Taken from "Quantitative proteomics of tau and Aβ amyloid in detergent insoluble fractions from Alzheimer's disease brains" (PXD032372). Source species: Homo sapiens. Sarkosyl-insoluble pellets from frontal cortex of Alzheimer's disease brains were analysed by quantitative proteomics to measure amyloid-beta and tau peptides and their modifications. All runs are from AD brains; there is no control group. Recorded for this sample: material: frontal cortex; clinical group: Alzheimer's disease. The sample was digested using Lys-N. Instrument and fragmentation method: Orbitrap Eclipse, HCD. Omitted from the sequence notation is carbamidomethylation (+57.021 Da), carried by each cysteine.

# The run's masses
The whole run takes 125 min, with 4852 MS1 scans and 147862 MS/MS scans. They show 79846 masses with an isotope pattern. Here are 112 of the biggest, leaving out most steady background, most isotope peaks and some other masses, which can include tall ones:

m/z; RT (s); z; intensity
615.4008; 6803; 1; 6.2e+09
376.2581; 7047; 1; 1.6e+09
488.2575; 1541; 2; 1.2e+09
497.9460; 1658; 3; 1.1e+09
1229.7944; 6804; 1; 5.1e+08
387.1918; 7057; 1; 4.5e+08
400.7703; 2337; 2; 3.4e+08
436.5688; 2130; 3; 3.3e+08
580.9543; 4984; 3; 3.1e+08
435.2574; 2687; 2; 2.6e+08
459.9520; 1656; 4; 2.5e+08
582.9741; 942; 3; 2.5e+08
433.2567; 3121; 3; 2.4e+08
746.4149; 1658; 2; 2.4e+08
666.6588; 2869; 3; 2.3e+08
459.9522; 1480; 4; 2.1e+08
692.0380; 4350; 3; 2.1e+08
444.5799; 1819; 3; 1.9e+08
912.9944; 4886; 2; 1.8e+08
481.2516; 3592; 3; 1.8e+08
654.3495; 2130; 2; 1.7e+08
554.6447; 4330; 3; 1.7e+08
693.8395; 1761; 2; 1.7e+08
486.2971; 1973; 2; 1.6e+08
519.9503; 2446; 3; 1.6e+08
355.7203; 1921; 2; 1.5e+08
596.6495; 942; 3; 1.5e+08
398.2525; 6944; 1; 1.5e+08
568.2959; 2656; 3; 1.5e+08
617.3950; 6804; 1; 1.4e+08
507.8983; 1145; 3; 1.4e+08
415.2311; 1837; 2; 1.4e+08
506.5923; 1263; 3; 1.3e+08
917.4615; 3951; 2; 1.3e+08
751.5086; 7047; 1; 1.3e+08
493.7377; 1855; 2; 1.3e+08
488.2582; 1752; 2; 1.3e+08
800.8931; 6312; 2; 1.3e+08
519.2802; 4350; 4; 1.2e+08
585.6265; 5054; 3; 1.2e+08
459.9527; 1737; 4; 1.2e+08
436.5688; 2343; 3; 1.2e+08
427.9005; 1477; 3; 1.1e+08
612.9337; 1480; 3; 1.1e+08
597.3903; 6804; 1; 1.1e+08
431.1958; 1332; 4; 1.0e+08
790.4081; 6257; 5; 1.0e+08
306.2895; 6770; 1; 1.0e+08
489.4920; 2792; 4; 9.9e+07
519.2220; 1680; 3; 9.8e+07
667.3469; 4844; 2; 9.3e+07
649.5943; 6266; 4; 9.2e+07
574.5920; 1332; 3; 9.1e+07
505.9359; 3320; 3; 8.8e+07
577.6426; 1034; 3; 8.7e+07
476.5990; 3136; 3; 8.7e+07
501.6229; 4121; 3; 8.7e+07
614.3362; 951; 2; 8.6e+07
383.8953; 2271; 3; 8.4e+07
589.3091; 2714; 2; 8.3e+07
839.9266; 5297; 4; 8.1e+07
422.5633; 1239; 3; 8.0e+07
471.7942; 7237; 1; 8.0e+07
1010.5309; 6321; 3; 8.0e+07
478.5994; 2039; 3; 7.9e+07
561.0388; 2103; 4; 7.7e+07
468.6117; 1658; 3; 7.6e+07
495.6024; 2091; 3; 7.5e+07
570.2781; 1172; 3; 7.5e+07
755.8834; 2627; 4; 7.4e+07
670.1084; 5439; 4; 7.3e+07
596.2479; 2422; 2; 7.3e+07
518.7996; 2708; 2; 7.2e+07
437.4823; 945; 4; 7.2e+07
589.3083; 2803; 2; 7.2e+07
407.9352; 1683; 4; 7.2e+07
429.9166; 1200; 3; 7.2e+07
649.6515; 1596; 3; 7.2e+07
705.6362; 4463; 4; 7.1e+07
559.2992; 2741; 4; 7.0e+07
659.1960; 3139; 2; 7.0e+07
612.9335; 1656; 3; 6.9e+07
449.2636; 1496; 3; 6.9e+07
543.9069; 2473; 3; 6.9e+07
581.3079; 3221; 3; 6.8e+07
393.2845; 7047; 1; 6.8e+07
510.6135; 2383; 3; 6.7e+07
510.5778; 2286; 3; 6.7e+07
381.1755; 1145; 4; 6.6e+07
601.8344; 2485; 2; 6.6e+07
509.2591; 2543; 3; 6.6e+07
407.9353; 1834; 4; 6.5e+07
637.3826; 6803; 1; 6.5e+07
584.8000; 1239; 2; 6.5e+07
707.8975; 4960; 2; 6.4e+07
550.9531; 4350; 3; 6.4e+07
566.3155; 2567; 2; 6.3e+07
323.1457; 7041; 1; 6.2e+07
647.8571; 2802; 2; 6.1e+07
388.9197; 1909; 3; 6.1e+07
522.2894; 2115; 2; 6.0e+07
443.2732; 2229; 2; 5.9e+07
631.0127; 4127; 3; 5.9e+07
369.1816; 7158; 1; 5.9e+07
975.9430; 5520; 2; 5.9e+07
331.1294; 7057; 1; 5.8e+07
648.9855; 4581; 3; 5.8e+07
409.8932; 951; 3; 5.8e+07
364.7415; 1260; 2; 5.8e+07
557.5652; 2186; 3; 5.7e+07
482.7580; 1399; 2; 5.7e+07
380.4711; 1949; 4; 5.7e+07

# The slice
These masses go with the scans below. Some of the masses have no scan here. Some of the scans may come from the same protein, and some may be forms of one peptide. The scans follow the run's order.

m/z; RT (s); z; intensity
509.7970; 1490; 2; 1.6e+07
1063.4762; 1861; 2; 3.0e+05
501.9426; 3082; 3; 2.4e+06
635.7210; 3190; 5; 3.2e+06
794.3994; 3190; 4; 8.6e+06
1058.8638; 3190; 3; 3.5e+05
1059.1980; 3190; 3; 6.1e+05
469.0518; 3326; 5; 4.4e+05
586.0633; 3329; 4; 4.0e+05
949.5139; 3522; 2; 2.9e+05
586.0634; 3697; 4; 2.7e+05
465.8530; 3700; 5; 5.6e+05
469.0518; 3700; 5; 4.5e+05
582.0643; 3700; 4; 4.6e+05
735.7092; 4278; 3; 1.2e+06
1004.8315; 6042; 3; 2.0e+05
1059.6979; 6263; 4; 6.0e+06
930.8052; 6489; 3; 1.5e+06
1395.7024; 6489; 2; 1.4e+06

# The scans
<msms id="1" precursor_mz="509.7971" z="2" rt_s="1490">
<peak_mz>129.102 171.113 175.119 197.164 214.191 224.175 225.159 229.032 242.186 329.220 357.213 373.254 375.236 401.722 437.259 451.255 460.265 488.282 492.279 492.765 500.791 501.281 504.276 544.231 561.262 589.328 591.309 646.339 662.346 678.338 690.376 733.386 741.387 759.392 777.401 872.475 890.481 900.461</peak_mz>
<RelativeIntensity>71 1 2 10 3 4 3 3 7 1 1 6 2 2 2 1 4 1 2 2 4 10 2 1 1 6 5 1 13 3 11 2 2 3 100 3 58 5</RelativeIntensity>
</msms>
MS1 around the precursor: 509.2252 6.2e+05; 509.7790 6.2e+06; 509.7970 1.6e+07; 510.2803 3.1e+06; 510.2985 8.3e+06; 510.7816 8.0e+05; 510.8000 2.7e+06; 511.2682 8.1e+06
Peptide call: KLSTTDRVV
ID confidence: almost certain
From: Protein phosphatase 3 catalytic subunit alpha (PPP3CA, Q08209)
Fragment matches:
373.254 y_3 +RVV
488.282 y_4 +D
589.328 y_5 +T
690.376 y_6 +T
777.401 y_7 +S
890.481 y_8 +L
242.186 b_2 +KL
329.220 b_3 +S
646.339 b_6 +TTD
401.722 b_7^2+ +R
451.255 b_8^2+ +V
759.392 y_7-H2O
872.475 y_8-H2O
224.175 b_2-H2O
225.159 b_2-NH3
214.191 a_2
500.791 precursor-H2O^2+
501.281 precursor-NH3^2+

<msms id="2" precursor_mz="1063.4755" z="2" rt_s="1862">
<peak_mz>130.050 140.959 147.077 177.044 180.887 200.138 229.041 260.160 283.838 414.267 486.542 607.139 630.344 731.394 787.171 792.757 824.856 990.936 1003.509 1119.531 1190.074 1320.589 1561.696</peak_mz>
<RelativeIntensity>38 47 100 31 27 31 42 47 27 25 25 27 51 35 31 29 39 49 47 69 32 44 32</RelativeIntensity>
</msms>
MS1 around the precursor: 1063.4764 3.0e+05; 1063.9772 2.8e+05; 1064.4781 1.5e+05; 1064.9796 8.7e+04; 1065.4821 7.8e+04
Peptide call: KALTSETNGTDSN(+0.98)GSNSSNIQ
ID confidence: about even
Other possibilities: KALTSETN(+0.98)GTDSNGSNSSNIQ, less likely
From: Protein phosphatase 3 catalytic subunit alpha (PPP3CA, Q08209)
Fragment matches, taking the likeliest candidate:
147.077 y_1 +Q
260.160 y_2 +I
200.138 b_2 +KA
414.267 b_4 +LT
630.344 b_6 +SE
731.394 b_7 +T
1003.509 b_10 +NGT
1320.589 b_13 +DSN(+0.98)
130.050 y_1-NH3
824.856 b_17-NH3^2+

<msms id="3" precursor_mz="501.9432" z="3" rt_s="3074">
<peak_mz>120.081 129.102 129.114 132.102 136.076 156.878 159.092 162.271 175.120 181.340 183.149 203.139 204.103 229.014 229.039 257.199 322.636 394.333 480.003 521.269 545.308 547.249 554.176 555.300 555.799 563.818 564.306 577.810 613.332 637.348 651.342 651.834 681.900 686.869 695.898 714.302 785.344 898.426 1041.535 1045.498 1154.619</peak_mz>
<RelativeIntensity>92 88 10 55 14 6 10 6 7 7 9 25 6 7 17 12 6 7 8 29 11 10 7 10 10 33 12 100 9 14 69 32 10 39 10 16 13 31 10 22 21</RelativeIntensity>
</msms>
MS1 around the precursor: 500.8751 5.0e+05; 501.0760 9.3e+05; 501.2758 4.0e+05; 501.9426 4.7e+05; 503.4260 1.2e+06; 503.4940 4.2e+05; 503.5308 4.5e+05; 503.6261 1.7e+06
Peptide call: KKPERSEDALFAL
ID confidence: highly likely
From: TOM1-like protein 2 (TOM1L2, Q6ZVM7)
Fragment matches:
132.102 y_1 +L
203.139 y_2 +A
257.199 b_2 +KK
129.102 b_2^2+
1041.535 b_9
521.269 b_9^2+
1154.619 b_10 +L
577.810 b_10^2+
651.342 b_11^2+ +F
686.869 b_12^2+ +A
714.302 internal-PERSED
120.081 imm(F)
129.114 imm(R)

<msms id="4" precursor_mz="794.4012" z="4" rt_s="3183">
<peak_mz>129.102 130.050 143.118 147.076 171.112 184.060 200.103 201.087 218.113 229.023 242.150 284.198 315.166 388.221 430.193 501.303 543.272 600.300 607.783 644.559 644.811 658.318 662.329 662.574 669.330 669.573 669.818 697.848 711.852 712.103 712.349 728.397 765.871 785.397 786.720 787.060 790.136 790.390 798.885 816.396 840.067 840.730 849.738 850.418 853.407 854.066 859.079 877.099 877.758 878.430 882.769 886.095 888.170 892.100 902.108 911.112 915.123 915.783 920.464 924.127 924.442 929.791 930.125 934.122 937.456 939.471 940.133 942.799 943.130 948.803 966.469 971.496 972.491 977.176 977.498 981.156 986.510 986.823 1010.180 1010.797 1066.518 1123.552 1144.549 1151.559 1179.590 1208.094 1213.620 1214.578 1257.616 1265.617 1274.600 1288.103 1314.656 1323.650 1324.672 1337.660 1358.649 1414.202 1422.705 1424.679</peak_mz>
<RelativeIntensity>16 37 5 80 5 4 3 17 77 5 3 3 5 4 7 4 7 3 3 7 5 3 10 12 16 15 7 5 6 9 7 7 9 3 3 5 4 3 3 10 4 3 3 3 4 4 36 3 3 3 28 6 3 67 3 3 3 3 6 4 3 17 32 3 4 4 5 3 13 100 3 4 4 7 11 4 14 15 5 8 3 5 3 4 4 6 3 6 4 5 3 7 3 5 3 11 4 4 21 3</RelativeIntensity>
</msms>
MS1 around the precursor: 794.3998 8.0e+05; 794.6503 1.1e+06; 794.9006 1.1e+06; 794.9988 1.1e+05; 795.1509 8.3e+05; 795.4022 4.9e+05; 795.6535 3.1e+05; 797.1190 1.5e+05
Peptide call: KADDLGKGGNEESTKTGNAGSRLACGVIGIAQ
ID confidence: almost certain
From: Superoxide dismutase [Cu-Zn] (SOD1, P00441)
Fragment matches:
147.076 y_1 +Q
218.113 y_2 +A
388.221 y_4 +GI
501.303 y_5 +I
315.166 b_3 +KAD
430.193 b_4 +D
543.272 b_5 +L
600.300 b_6 +G
728.397 b_7 +K
1214.578 b_12
607.783 b_12^2+
765.871 b_15^2+ +STK
816.396 b_16^2+ +T
937.456 b_19^2+ +GNA
1179.590 b_24^2+
786.720 b_24^3+
840.067 b_25^3+ +C
1288.103 b_26^2+ +G
859.079 b_26^3+
1337.660 b_27^2+ +V
892.100 b_27^3+
929.791 b_28^3+ +I
1422.705 b_29^2+ +G
948.803 b_29^3+
986.510 b_30^3+ +I
1010.180 b_31^3+ +A
130.050 y_1-NH3
200.103 y_2-H2O
201.087 y_2-NH3
972.491 y_20-NH3^2+
939.471 b_10-NH3
1414.202 b_29-NH3^2+
790.136 precursor-NH3^4+
143.118 internal-LG-CO
171.112 internal-LG
242.150 internal-GIA
284.198 internal-IGI
787.060 b_24^3+ iso1
790.390 precursor-NH3^4+ iso1
930.125 b_28^3+ iso1

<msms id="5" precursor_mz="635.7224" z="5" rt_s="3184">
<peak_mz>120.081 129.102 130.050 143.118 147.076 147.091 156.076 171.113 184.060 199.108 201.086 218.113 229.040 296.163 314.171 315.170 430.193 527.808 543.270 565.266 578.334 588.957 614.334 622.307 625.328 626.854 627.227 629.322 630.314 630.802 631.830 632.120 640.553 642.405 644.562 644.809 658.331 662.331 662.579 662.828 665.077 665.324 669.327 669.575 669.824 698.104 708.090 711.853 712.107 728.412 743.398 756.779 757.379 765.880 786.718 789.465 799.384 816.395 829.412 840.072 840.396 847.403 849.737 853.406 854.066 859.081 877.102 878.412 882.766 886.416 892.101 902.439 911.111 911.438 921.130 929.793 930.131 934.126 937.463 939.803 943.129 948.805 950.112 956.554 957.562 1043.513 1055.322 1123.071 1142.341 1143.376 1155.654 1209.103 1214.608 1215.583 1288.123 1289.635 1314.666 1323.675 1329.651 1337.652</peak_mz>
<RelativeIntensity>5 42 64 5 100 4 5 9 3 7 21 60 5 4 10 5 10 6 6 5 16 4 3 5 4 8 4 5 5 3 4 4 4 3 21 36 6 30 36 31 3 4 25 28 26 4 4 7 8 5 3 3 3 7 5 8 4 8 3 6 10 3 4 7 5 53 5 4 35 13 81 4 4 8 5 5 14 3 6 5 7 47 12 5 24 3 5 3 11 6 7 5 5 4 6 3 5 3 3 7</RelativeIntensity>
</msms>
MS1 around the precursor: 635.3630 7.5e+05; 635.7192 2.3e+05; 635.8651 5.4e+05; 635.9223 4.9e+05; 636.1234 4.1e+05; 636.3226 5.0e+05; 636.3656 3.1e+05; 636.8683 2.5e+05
Same neutral mass as scan 4, at another charge and at about the same time. The peaks in common include scan 4's b_26^2+, b_26^3+, b_27^2+, b_27^3+, b_28^3+, b_29^3+, y_1 and y_2.
Peptide call: KADDLGKGGNEESTKTGNAGSRLACGVIGIAQ
ID confidence: highly likely
From: Superoxide dismutase [Cu-Zn] (SOD1, P00441)
Fragment matches:
147.076 y_1 +Q
218.113 y_2 +A
625.328 y_19^3+
315.170 b_3 +KAD
430.193 b_4 +D
543.270 b_5 +L
765.880 b_15^2+
816.395 b_16^2+ +T
937.463 b_19^2+ +GNA
786.718 b_24^3+
840.072 b_25^3+ +C
1288.123 b_26^2+ +G
859.081 b_26^3+
1337.652 b_27^2+ +V
892.101 b_27^3+
929.793 b_28^3+ +I
948.805 b_29^3+ +G
130.050 y_1-NH3
201.086 y_2-NH3
314.171 y_3-NH3
614.334 y_12-NH3^2+
1215.583 y_25-NH3^2+
632.120 precursor-H2O^5+
143.118 internal-LG-CO
171.113 internal-LG
930.131 b_28^3+ iso1

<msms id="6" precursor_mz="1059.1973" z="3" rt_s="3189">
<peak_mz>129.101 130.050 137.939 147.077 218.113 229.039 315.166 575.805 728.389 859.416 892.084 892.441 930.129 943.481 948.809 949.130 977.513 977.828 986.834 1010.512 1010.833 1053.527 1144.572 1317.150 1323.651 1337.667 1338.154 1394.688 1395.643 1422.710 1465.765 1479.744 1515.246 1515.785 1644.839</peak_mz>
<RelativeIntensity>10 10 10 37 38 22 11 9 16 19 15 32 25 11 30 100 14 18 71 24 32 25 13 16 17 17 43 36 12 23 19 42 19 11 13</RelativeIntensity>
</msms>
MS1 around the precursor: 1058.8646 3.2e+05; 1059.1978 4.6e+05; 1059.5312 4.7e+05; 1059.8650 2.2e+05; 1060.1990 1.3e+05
Relative to scan 4, this peptide measures about 0.99 Da heavier. Recurring here: that scan's b_3, b_7, y_1 and y_2. Shifted by that mass, divided by the ion's charge: scan 4's b_27^2+ to 1338.154.
Peptide call: KADDLGKGGN(+0.98)EESTKTGNAGSRLACGVIGIAQ
ID confidence: about even
Other possibilities: KADDLGKGGNEESTKTGN(+0.98)AGSRLACGVIGIAQ, less likely
The doubt is over which residue is modified.
From: Superoxide dismutase [Cu-Zn] (SOD1, P00441), if the peptide is right
Fragment matches, taking the likeliest candidate:
147.077 y_1 +Q
218.113 y_2 +A
1644.839 y_17
1317.150 y_27^2+
315.166 b_3 +KAD
728.389 b_7
1144.572 b_23^2+
1338.154 b_27^2+
1394.688 b_28^2+ +I
1479.744 b_30^2+ +GI
1515.246 b_31^2+ +A
130.050 y_1-NH3
1422.710 y_29-NH3^2+
1053.527 precursor-NH3^3+

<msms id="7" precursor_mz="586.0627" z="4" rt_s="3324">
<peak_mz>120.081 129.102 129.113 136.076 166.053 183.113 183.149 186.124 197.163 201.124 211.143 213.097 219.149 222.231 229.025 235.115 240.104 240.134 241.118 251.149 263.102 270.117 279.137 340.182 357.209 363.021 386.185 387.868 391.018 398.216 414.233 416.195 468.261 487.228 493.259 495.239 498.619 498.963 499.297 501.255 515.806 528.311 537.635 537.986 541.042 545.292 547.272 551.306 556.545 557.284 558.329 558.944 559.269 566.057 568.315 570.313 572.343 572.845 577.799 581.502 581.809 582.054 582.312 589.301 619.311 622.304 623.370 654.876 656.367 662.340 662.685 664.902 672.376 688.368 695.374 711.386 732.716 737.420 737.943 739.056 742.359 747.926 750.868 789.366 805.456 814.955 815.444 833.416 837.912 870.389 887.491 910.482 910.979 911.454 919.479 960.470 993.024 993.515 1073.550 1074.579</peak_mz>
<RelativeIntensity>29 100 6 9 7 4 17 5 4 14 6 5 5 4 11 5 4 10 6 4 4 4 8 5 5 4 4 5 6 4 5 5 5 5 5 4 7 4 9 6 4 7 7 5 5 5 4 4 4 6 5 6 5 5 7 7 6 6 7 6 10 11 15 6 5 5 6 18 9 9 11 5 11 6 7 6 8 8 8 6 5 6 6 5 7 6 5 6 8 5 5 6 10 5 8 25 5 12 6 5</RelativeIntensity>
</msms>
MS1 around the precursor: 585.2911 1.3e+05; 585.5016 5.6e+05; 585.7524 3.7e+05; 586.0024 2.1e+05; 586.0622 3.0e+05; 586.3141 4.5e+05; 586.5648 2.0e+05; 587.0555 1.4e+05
Peptide call: KEVFDNDGKPRVDILKAHLM(+15.99)
ID confidence: almost certain
From: Protein phosphatase 3 catalytic subunit alpha (PPP3CA, Q08209)
Fragment matches:
166.053 y_1 +M(+15.99)
279.137 y_2 +L
416.195 y_3 +H
487.228 y_4 +A
654.876 y_11^2+
498.619 y_13^3+ +GK
919.479 y_16^2+ +DND
993.024 y_17^2+ +F
662.340 y_17^3+
695.374 y_18^3+ +V
357.209 b_3 +KEV
619.311 b_5 +FD
750.868 b_13^2+
688.368 b_18^3+
711.386 y_6-NH3
910.482 y_16-H2O^2+
910.979 y_16-NH3^2+
240.134 b_2-H2O
241.118 b_2-NH3
340.182 b_3-NH3
742.359 b_13-NH3^2+
581.809 precursor-NH3^4+
120.081 imm(F)
129.113 imm(R)

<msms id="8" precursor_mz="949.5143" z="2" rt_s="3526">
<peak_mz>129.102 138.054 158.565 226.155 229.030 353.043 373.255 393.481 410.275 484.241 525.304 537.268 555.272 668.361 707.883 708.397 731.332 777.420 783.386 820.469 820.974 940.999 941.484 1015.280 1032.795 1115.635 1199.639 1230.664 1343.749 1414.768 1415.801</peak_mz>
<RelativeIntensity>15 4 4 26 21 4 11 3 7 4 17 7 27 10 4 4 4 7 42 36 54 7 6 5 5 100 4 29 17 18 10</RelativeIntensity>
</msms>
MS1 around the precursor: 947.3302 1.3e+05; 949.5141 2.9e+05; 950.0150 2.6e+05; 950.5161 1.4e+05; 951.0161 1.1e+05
Peptide call: (+42.01)-SEPKAIDPKLSTTDRVV
ID confidence: highly likely
From: Protein phosphatase 3 catalytic subunit alpha (PPP3CA, Q08209)
Fragment matches:
373.255 y_3 +RVV
1115.635 y_10
1230.664 y_11 +D
1343.749 y_12 +I
1414.768 y_13 +A
820.469 y_15^2+ +PK
484.241 b_4
555.272 b_5 +A
668.361 b_6 +I
783.386 b_7 +D
537.268 b_5-H2O
940.999 precursor-NH3^2+
226.155 internal-PK
410.275 internal-PKAI
525.304 internal-PKAID
820.974 y_15^2+ iso1

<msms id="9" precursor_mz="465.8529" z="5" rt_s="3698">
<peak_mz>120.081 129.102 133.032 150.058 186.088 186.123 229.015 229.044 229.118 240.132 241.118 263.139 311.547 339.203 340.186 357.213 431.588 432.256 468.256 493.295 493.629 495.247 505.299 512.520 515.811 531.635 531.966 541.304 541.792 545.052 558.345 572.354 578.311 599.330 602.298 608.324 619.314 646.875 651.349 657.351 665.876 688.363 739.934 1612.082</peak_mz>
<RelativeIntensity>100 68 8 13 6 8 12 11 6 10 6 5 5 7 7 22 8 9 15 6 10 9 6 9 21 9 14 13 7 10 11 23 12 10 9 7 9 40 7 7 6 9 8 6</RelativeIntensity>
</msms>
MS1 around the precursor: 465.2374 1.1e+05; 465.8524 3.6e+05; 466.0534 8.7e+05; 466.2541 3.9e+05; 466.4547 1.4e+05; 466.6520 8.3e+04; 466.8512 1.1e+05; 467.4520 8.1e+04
Against scan 7, this peptide measures about 15.99 Da lighter. Recurring here: scan 7's b_3, b_5 and b_18^3+. Moved by the same mass, divided by the ion's charge: scan 7's y_1 to 150.058, y_2 to 263.139, y_11^2+ to 646.875, y_13^3+ to 493.295.
Peptide call: KEVFDNDGKPRVDILKAHLM
ID confidence: highly likely
From: Protein phosphatase 3 catalytic subunit alpha (PPP3CA, Q08209)
Fragment matches:
150.058 y_1 +M
263.139 y_2 +L
599.330 y_5 +KAH
646.875 y_11^2+
431.588 y_11^3+
493.295 y_13^3+ +GK
531.635 y_14^3+ +D
357.213 b_3 +KEV
619.314 b_5 +FD
688.363 b_18^3+
240.132 b_2-H2O
241.118 b_2-NH3
339.203 b_3-H2O
340.186 b_3-NH3
186.123 internal-GK
229.118 internal-EV
468.256 internal-PRVD
120.081 imm(F)
493.629 y_13^3+ iso1
531.966 y_14^3+ iso1

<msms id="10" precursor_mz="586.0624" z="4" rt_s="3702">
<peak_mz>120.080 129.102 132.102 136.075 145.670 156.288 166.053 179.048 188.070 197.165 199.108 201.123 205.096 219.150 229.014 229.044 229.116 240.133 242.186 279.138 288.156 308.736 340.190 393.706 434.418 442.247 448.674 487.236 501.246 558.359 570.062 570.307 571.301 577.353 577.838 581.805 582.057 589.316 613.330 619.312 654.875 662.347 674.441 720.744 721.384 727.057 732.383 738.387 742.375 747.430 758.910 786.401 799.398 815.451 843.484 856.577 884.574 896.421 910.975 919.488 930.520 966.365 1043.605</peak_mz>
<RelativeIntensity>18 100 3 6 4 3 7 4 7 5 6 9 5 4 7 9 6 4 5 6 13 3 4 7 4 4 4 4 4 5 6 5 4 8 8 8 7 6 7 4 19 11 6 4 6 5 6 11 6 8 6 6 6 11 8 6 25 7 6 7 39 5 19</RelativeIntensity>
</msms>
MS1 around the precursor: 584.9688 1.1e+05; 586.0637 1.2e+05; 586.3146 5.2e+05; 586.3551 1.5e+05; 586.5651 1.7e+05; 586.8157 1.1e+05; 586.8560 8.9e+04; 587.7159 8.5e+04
Same precursor as scan 7, but 6 min later. Recurring here: scan 7's b_5, y_1, y_2, y_4, y_11^2+, y_16^2+ and y_17^3+.
Peptide call: KEVFDNDGKPRVDILKAHLM(+15.99)
ID confidence: highly likely
From: Protein phosphatase 3 catalytic subunit alpha (PPP3CA, Q08209)
Fragment matches:
166.053 y_1 +M(+15.99)
279.138 y_2 +L
487.236 y_4 +AH
654.875 y_11^2+
747.430 y_13^2+ +GK
919.488 y_16^2+ +DND
613.330 y_16^3+
662.347 y_17^3+ +F
738.387 y_19^3+ +EV
619.312 b_5
910.975 y_16-NH3^2+
240.133 b_2-H2O
340.190 b_3-NH3
742.375 b_13-NH3^2+
570.062 precursor-CH4SO^4+
581.805 precursor-NH3^4+
120.080 imm(F)
582.057 precursor-NH3^4+ iso1

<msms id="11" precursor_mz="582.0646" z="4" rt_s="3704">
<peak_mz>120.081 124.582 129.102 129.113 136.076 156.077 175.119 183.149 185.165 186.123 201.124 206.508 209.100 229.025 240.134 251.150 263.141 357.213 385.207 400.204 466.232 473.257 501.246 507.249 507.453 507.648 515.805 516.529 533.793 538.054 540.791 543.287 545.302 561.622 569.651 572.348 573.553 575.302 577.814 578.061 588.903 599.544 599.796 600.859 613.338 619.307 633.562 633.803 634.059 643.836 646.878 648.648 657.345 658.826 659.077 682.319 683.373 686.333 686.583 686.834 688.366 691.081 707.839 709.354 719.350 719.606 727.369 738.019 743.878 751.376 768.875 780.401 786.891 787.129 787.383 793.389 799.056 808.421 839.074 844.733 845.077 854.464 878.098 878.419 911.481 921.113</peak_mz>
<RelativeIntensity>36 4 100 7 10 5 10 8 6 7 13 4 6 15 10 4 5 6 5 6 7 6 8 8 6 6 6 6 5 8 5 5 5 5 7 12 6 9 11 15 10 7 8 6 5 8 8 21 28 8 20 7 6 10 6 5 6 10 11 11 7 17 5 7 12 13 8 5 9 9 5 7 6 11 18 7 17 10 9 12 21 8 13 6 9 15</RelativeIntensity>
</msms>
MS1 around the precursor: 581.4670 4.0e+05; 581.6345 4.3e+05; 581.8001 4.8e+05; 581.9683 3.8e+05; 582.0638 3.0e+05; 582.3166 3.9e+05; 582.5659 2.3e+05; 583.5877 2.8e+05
The same neutral mass as scan 9, in a different charge state and at about the same time. Shared peaks include that scan's b_3, b_5, b_18^3+, y_2 and y_11^2+.
Peptide call: KEVFDNDGKPRVDILKAHLM
ID confidence: highly likely
From: Protein phosphatase 3 catalytic subunit alpha (PPP3CA, Q08209)
Fragment matches:
263.141 y_2 +LM
400.204 y_3 +H
646.878 y_11^2+
569.651 y_15^3+
911.481 y_16^2+ +D
357.213 b_3 +KEV
619.307 b_5 +FD
643.836 b_11^2+
688.366 b_18^3+
240.134 b_2-H2O
577.814 precursor-NH3^4+
120.081 imm(F)
129.113 imm(R)
578.061 precursor-NH3^4+ iso1

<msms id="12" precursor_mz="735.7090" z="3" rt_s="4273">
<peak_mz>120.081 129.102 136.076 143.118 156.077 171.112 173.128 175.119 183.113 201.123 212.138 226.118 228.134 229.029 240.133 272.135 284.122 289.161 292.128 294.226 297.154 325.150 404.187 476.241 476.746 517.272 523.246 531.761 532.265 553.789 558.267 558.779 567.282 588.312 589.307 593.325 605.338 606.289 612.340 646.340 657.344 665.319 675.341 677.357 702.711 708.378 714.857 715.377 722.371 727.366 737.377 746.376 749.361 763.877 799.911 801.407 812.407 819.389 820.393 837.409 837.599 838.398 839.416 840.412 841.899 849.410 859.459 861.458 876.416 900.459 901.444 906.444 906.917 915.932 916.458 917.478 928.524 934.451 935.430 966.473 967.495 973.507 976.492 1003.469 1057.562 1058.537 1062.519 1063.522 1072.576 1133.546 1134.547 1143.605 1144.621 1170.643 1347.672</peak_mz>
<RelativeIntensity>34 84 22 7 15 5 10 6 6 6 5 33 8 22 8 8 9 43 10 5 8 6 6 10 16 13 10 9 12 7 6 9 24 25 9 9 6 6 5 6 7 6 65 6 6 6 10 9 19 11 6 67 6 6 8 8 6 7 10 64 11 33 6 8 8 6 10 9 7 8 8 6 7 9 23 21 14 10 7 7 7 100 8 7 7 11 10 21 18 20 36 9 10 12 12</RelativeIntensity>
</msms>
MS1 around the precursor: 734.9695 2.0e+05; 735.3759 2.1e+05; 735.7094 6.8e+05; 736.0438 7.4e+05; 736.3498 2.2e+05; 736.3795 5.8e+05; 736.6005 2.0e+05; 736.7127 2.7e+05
Peptide call: KTVTYEDPQAVGGLASALDNR
ID confidence: almost certain
From: TOM1-like protein 2 (TOM1L2, Q6ZVM7)
Fragment matches:
175.119 y_1 +R
289.161 y_2 +N
404.187 y_3 +D
517.272 y_4 +L
588.312 y_5 +A
675.341 y_6 +S
746.376 y_7 +A
859.459 y_8 +L
973.507 y_10 +GG
1072.576 y_11 +V
1143.605 y_12 +A
593.325 b_5
722.371 b_6 +E
837.409 b_7 +D
934.451 b_8 +P
1062.519 b_9 +Q
531.761 b_9^2+
1133.546 b_10 +A
567.282 b_10^2+
272.135 y_2-NH3
212.138 b_2-H2O
819.389 b_7-H2O
523.246 b_9-NH3^2+
558.267 b_10-H2O^2+
665.319 b_13-NH3^2+
143.118 internal-AV-CO
171.112 internal-AV
173.128 internal-TV-CO
183.113 internal-TV-H2O
201.123 internal-TV
226.118 internal-PQ
228.134 internal-AVG
297.154 internal-PQA
136.076 imm(Y)

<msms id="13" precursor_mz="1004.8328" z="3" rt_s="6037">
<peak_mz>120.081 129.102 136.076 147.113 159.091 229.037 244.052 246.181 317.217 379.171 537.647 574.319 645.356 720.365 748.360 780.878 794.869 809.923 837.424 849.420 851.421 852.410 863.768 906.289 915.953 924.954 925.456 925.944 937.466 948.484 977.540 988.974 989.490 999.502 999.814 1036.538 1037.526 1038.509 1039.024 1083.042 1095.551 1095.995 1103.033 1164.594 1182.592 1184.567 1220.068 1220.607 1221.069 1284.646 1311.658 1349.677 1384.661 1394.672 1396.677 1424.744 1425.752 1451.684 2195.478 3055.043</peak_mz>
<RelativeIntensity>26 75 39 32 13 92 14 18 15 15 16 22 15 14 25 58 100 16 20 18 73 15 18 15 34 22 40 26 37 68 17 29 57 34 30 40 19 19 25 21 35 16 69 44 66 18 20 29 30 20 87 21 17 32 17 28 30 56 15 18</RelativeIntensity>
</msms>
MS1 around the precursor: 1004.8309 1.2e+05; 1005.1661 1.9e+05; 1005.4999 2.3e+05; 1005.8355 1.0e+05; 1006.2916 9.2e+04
Peptide call: (+42.01)-SYDRAITVFSPDGHLFQVEYAQEAVK
ID confidence: almost certain
From: Proteasome subunit alpha type-7 (PSMA7, O14818)
Fragment matches:
147.113 y_1 +K
246.181 y_2 +V
317.217 y_3 +A
574.319 y_5 +QE
645.356 y_6 +A
937.466 y_8 +EY
1036.538 y_9 +V
1164.594 y_10 +Q
1311.658 y_11 +F
1424.744 y_12 +L
809.923 y_14^2+ +GH
915.953 y_16^2+ +PD
748.360 b_6
849.420 b_7 +T
948.484 b_8 +V
1095.551 b_9 +F
1182.592 b_10 +S
1394.672 b_12 +PD
1451.684 b_13 +G
794.869 b_14^2+ +H
851.421 b_15^2+ +L
924.954 b_16^2+ +F
988.974 b_17^2+ +Q
1038.509 b_18^2+ +V
1103.033 b_19^2+ +E
1184.567 b_20^2+ +Y
1220.068 b_21^2+ +A
129.102 y_1-H2O
720.365 a_6
120.081 imm(F)
136.076 imm(Y)
925.456 b_16^2+ iso1
1425.752 y_12 iso1

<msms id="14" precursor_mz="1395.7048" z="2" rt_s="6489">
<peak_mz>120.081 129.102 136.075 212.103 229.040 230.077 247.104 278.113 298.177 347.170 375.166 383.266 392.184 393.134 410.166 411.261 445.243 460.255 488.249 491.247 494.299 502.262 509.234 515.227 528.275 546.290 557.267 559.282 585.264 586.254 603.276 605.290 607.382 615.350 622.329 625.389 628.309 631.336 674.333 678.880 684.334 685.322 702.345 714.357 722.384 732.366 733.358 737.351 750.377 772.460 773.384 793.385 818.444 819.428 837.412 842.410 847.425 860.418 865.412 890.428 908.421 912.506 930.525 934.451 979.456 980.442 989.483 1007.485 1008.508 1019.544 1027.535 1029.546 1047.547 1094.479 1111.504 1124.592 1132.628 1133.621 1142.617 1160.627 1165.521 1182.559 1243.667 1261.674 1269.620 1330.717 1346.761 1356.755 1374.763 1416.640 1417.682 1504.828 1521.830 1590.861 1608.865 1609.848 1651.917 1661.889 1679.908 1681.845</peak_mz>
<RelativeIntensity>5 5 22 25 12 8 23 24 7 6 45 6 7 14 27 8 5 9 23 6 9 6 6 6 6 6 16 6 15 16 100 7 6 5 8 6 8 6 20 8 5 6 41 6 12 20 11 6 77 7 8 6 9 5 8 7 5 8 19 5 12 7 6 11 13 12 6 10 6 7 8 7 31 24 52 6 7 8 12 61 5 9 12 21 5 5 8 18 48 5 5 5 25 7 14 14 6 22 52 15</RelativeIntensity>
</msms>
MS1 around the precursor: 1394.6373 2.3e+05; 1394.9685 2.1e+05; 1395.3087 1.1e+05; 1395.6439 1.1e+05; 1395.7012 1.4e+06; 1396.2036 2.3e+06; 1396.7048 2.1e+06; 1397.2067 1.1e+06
Peptide call: KSQTTGFPSLITIFSAPNYLDVYNN
ID confidence: almost certain
From: Protein phosphatase 3 catalytic subunit alpha (PPP3CA, Q08209) (or a close relative)
Fragment matches:
247.104 y_2 +NN
410.166 y_3 +Y
509.234 y_4 +V
737.351 y_6 +LD
1111.504 y_9 +PNY
1182.559 y_10 +A
1416.640 y_12 +FS
445.243 b_4
546.290 b_5 +T
750.377 b_7 +GF
847.425 b_8 +P
934.451 b_9 +S
1047.547 b_10 +L
1160.627 b_11 +I
1261.674 b_12 +T
631.336 b_12^2+
1374.763 b_13 +I
1521.830 b_14 +F
1608.865 b_15 +S
1679.908 b_16 +A
1027.535 b_19^2+ +PNY
230.077 y_2-NH3
393.134 y_3-NH3
1094.479 y_9-NH3
1165.521 y_10-NH3
528.275 b_5-H2O
732.366 b_7-H2O
733.358 b_7-NH3
1029.546 b_10-H2O
1142.617 b_11-H2O
1243.667 b_12-H2O
622.329 b_12-H2O^2+
1356.755 b_13-H2O
678.880 b_13-H2O^2+
1504.828 b_14-NH3
1590.861 b_15-H2O
1661.889 b_16-H2O
722.384 a_7
1132.628 a_11
1346.761 a_13
212.103 internal-PN
278.113 internal-NY
298.177 internal-PSL
375.166 internal-PNY
392.184 internal-YLD
411.261 internal-PSLI
488.249 internal-PNYL
491.247 internal-YLDV
603.276 internal-PNYLD
625.389 internal-PSLITI
702.345 internal-PNYLDV
120.081 imm(F)
136.075 imm(Y)

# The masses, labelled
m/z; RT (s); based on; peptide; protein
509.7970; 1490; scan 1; KLSTTDRVV; PPP3CA
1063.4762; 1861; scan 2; KALTSETNGTDSN(+0.98)GSNSSNIQ (uncertain); PPP3CA
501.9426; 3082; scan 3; KKPERSEDALFAL; TOM1L2
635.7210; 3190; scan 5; KADDLGKGGNEESTKTGNAGSRLACGVIGIAQ; SOD1
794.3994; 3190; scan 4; KADDLGKGGNEESTKTGNAGSRLACGVIGIAQ; SOD1
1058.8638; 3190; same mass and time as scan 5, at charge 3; KADDLGKGGNEESTKTGNAGSRLACGVIGIAQ; SOD1
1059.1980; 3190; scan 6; KADDLGKGGN(+0.98)EESTKTGNAGSRLACGVIGIAQ (uncertain); SOD1, if the peptide is right
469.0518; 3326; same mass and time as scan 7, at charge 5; KEVFDNDGKPRVDILKAHLM(+15.99); PPP3CA
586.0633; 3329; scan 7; KEVFDNDGKPRVDILKAHLM(+15.99); PPP3CA
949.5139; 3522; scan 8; (+42.01)-SEPKAIDPKLSTTDRVV; PPP3CA
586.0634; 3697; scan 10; KEVFDNDGKPRVDILKAHLM(+15.99); PPP3CA
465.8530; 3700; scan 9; KEVFDNDGKPRVDILKAHLM; PPP3CA
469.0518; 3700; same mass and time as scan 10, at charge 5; KEVFDNDGKPRVDILKAHLM(+15.99); PPP3CA
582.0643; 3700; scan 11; KEVFDNDGKPRVDILKAHLM; PPP3CA
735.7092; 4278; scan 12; KTVTYEDPQAVGGLASALDNR; TOM1L2
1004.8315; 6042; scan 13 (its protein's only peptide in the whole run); (+42.01)-SYDRAITVFSPDGHLFQVEYAQEAVK; PSMA7 (rests on one peptide)
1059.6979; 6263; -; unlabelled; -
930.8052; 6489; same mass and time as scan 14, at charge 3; KSQTTGFPSLITIFSAPNYLDVYNN; PPP3CA (or a close relative)
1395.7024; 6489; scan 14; KSQTTGFPSLITIFSAPNYLDVYNN; PPP3CA (or a close relative)

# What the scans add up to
- Scans 1, 2, 7, 8, 9, 10, 11 and 14: 5 peptides of Protein phosphatase 3 catalytic subunit alpha (PPP3CA, Q08209). These scans cover residues 2-18, 32-51, 293-317 and 501-521 of its 521 residues. 1 of the peptides could also come from a close relative.
- Scans 3 and 12: 2 peptides of TOM1-like protein 2 (TOM1L2, Q6ZVM7). These scans cover residues 400-420 and 495-507 of its 507 residues.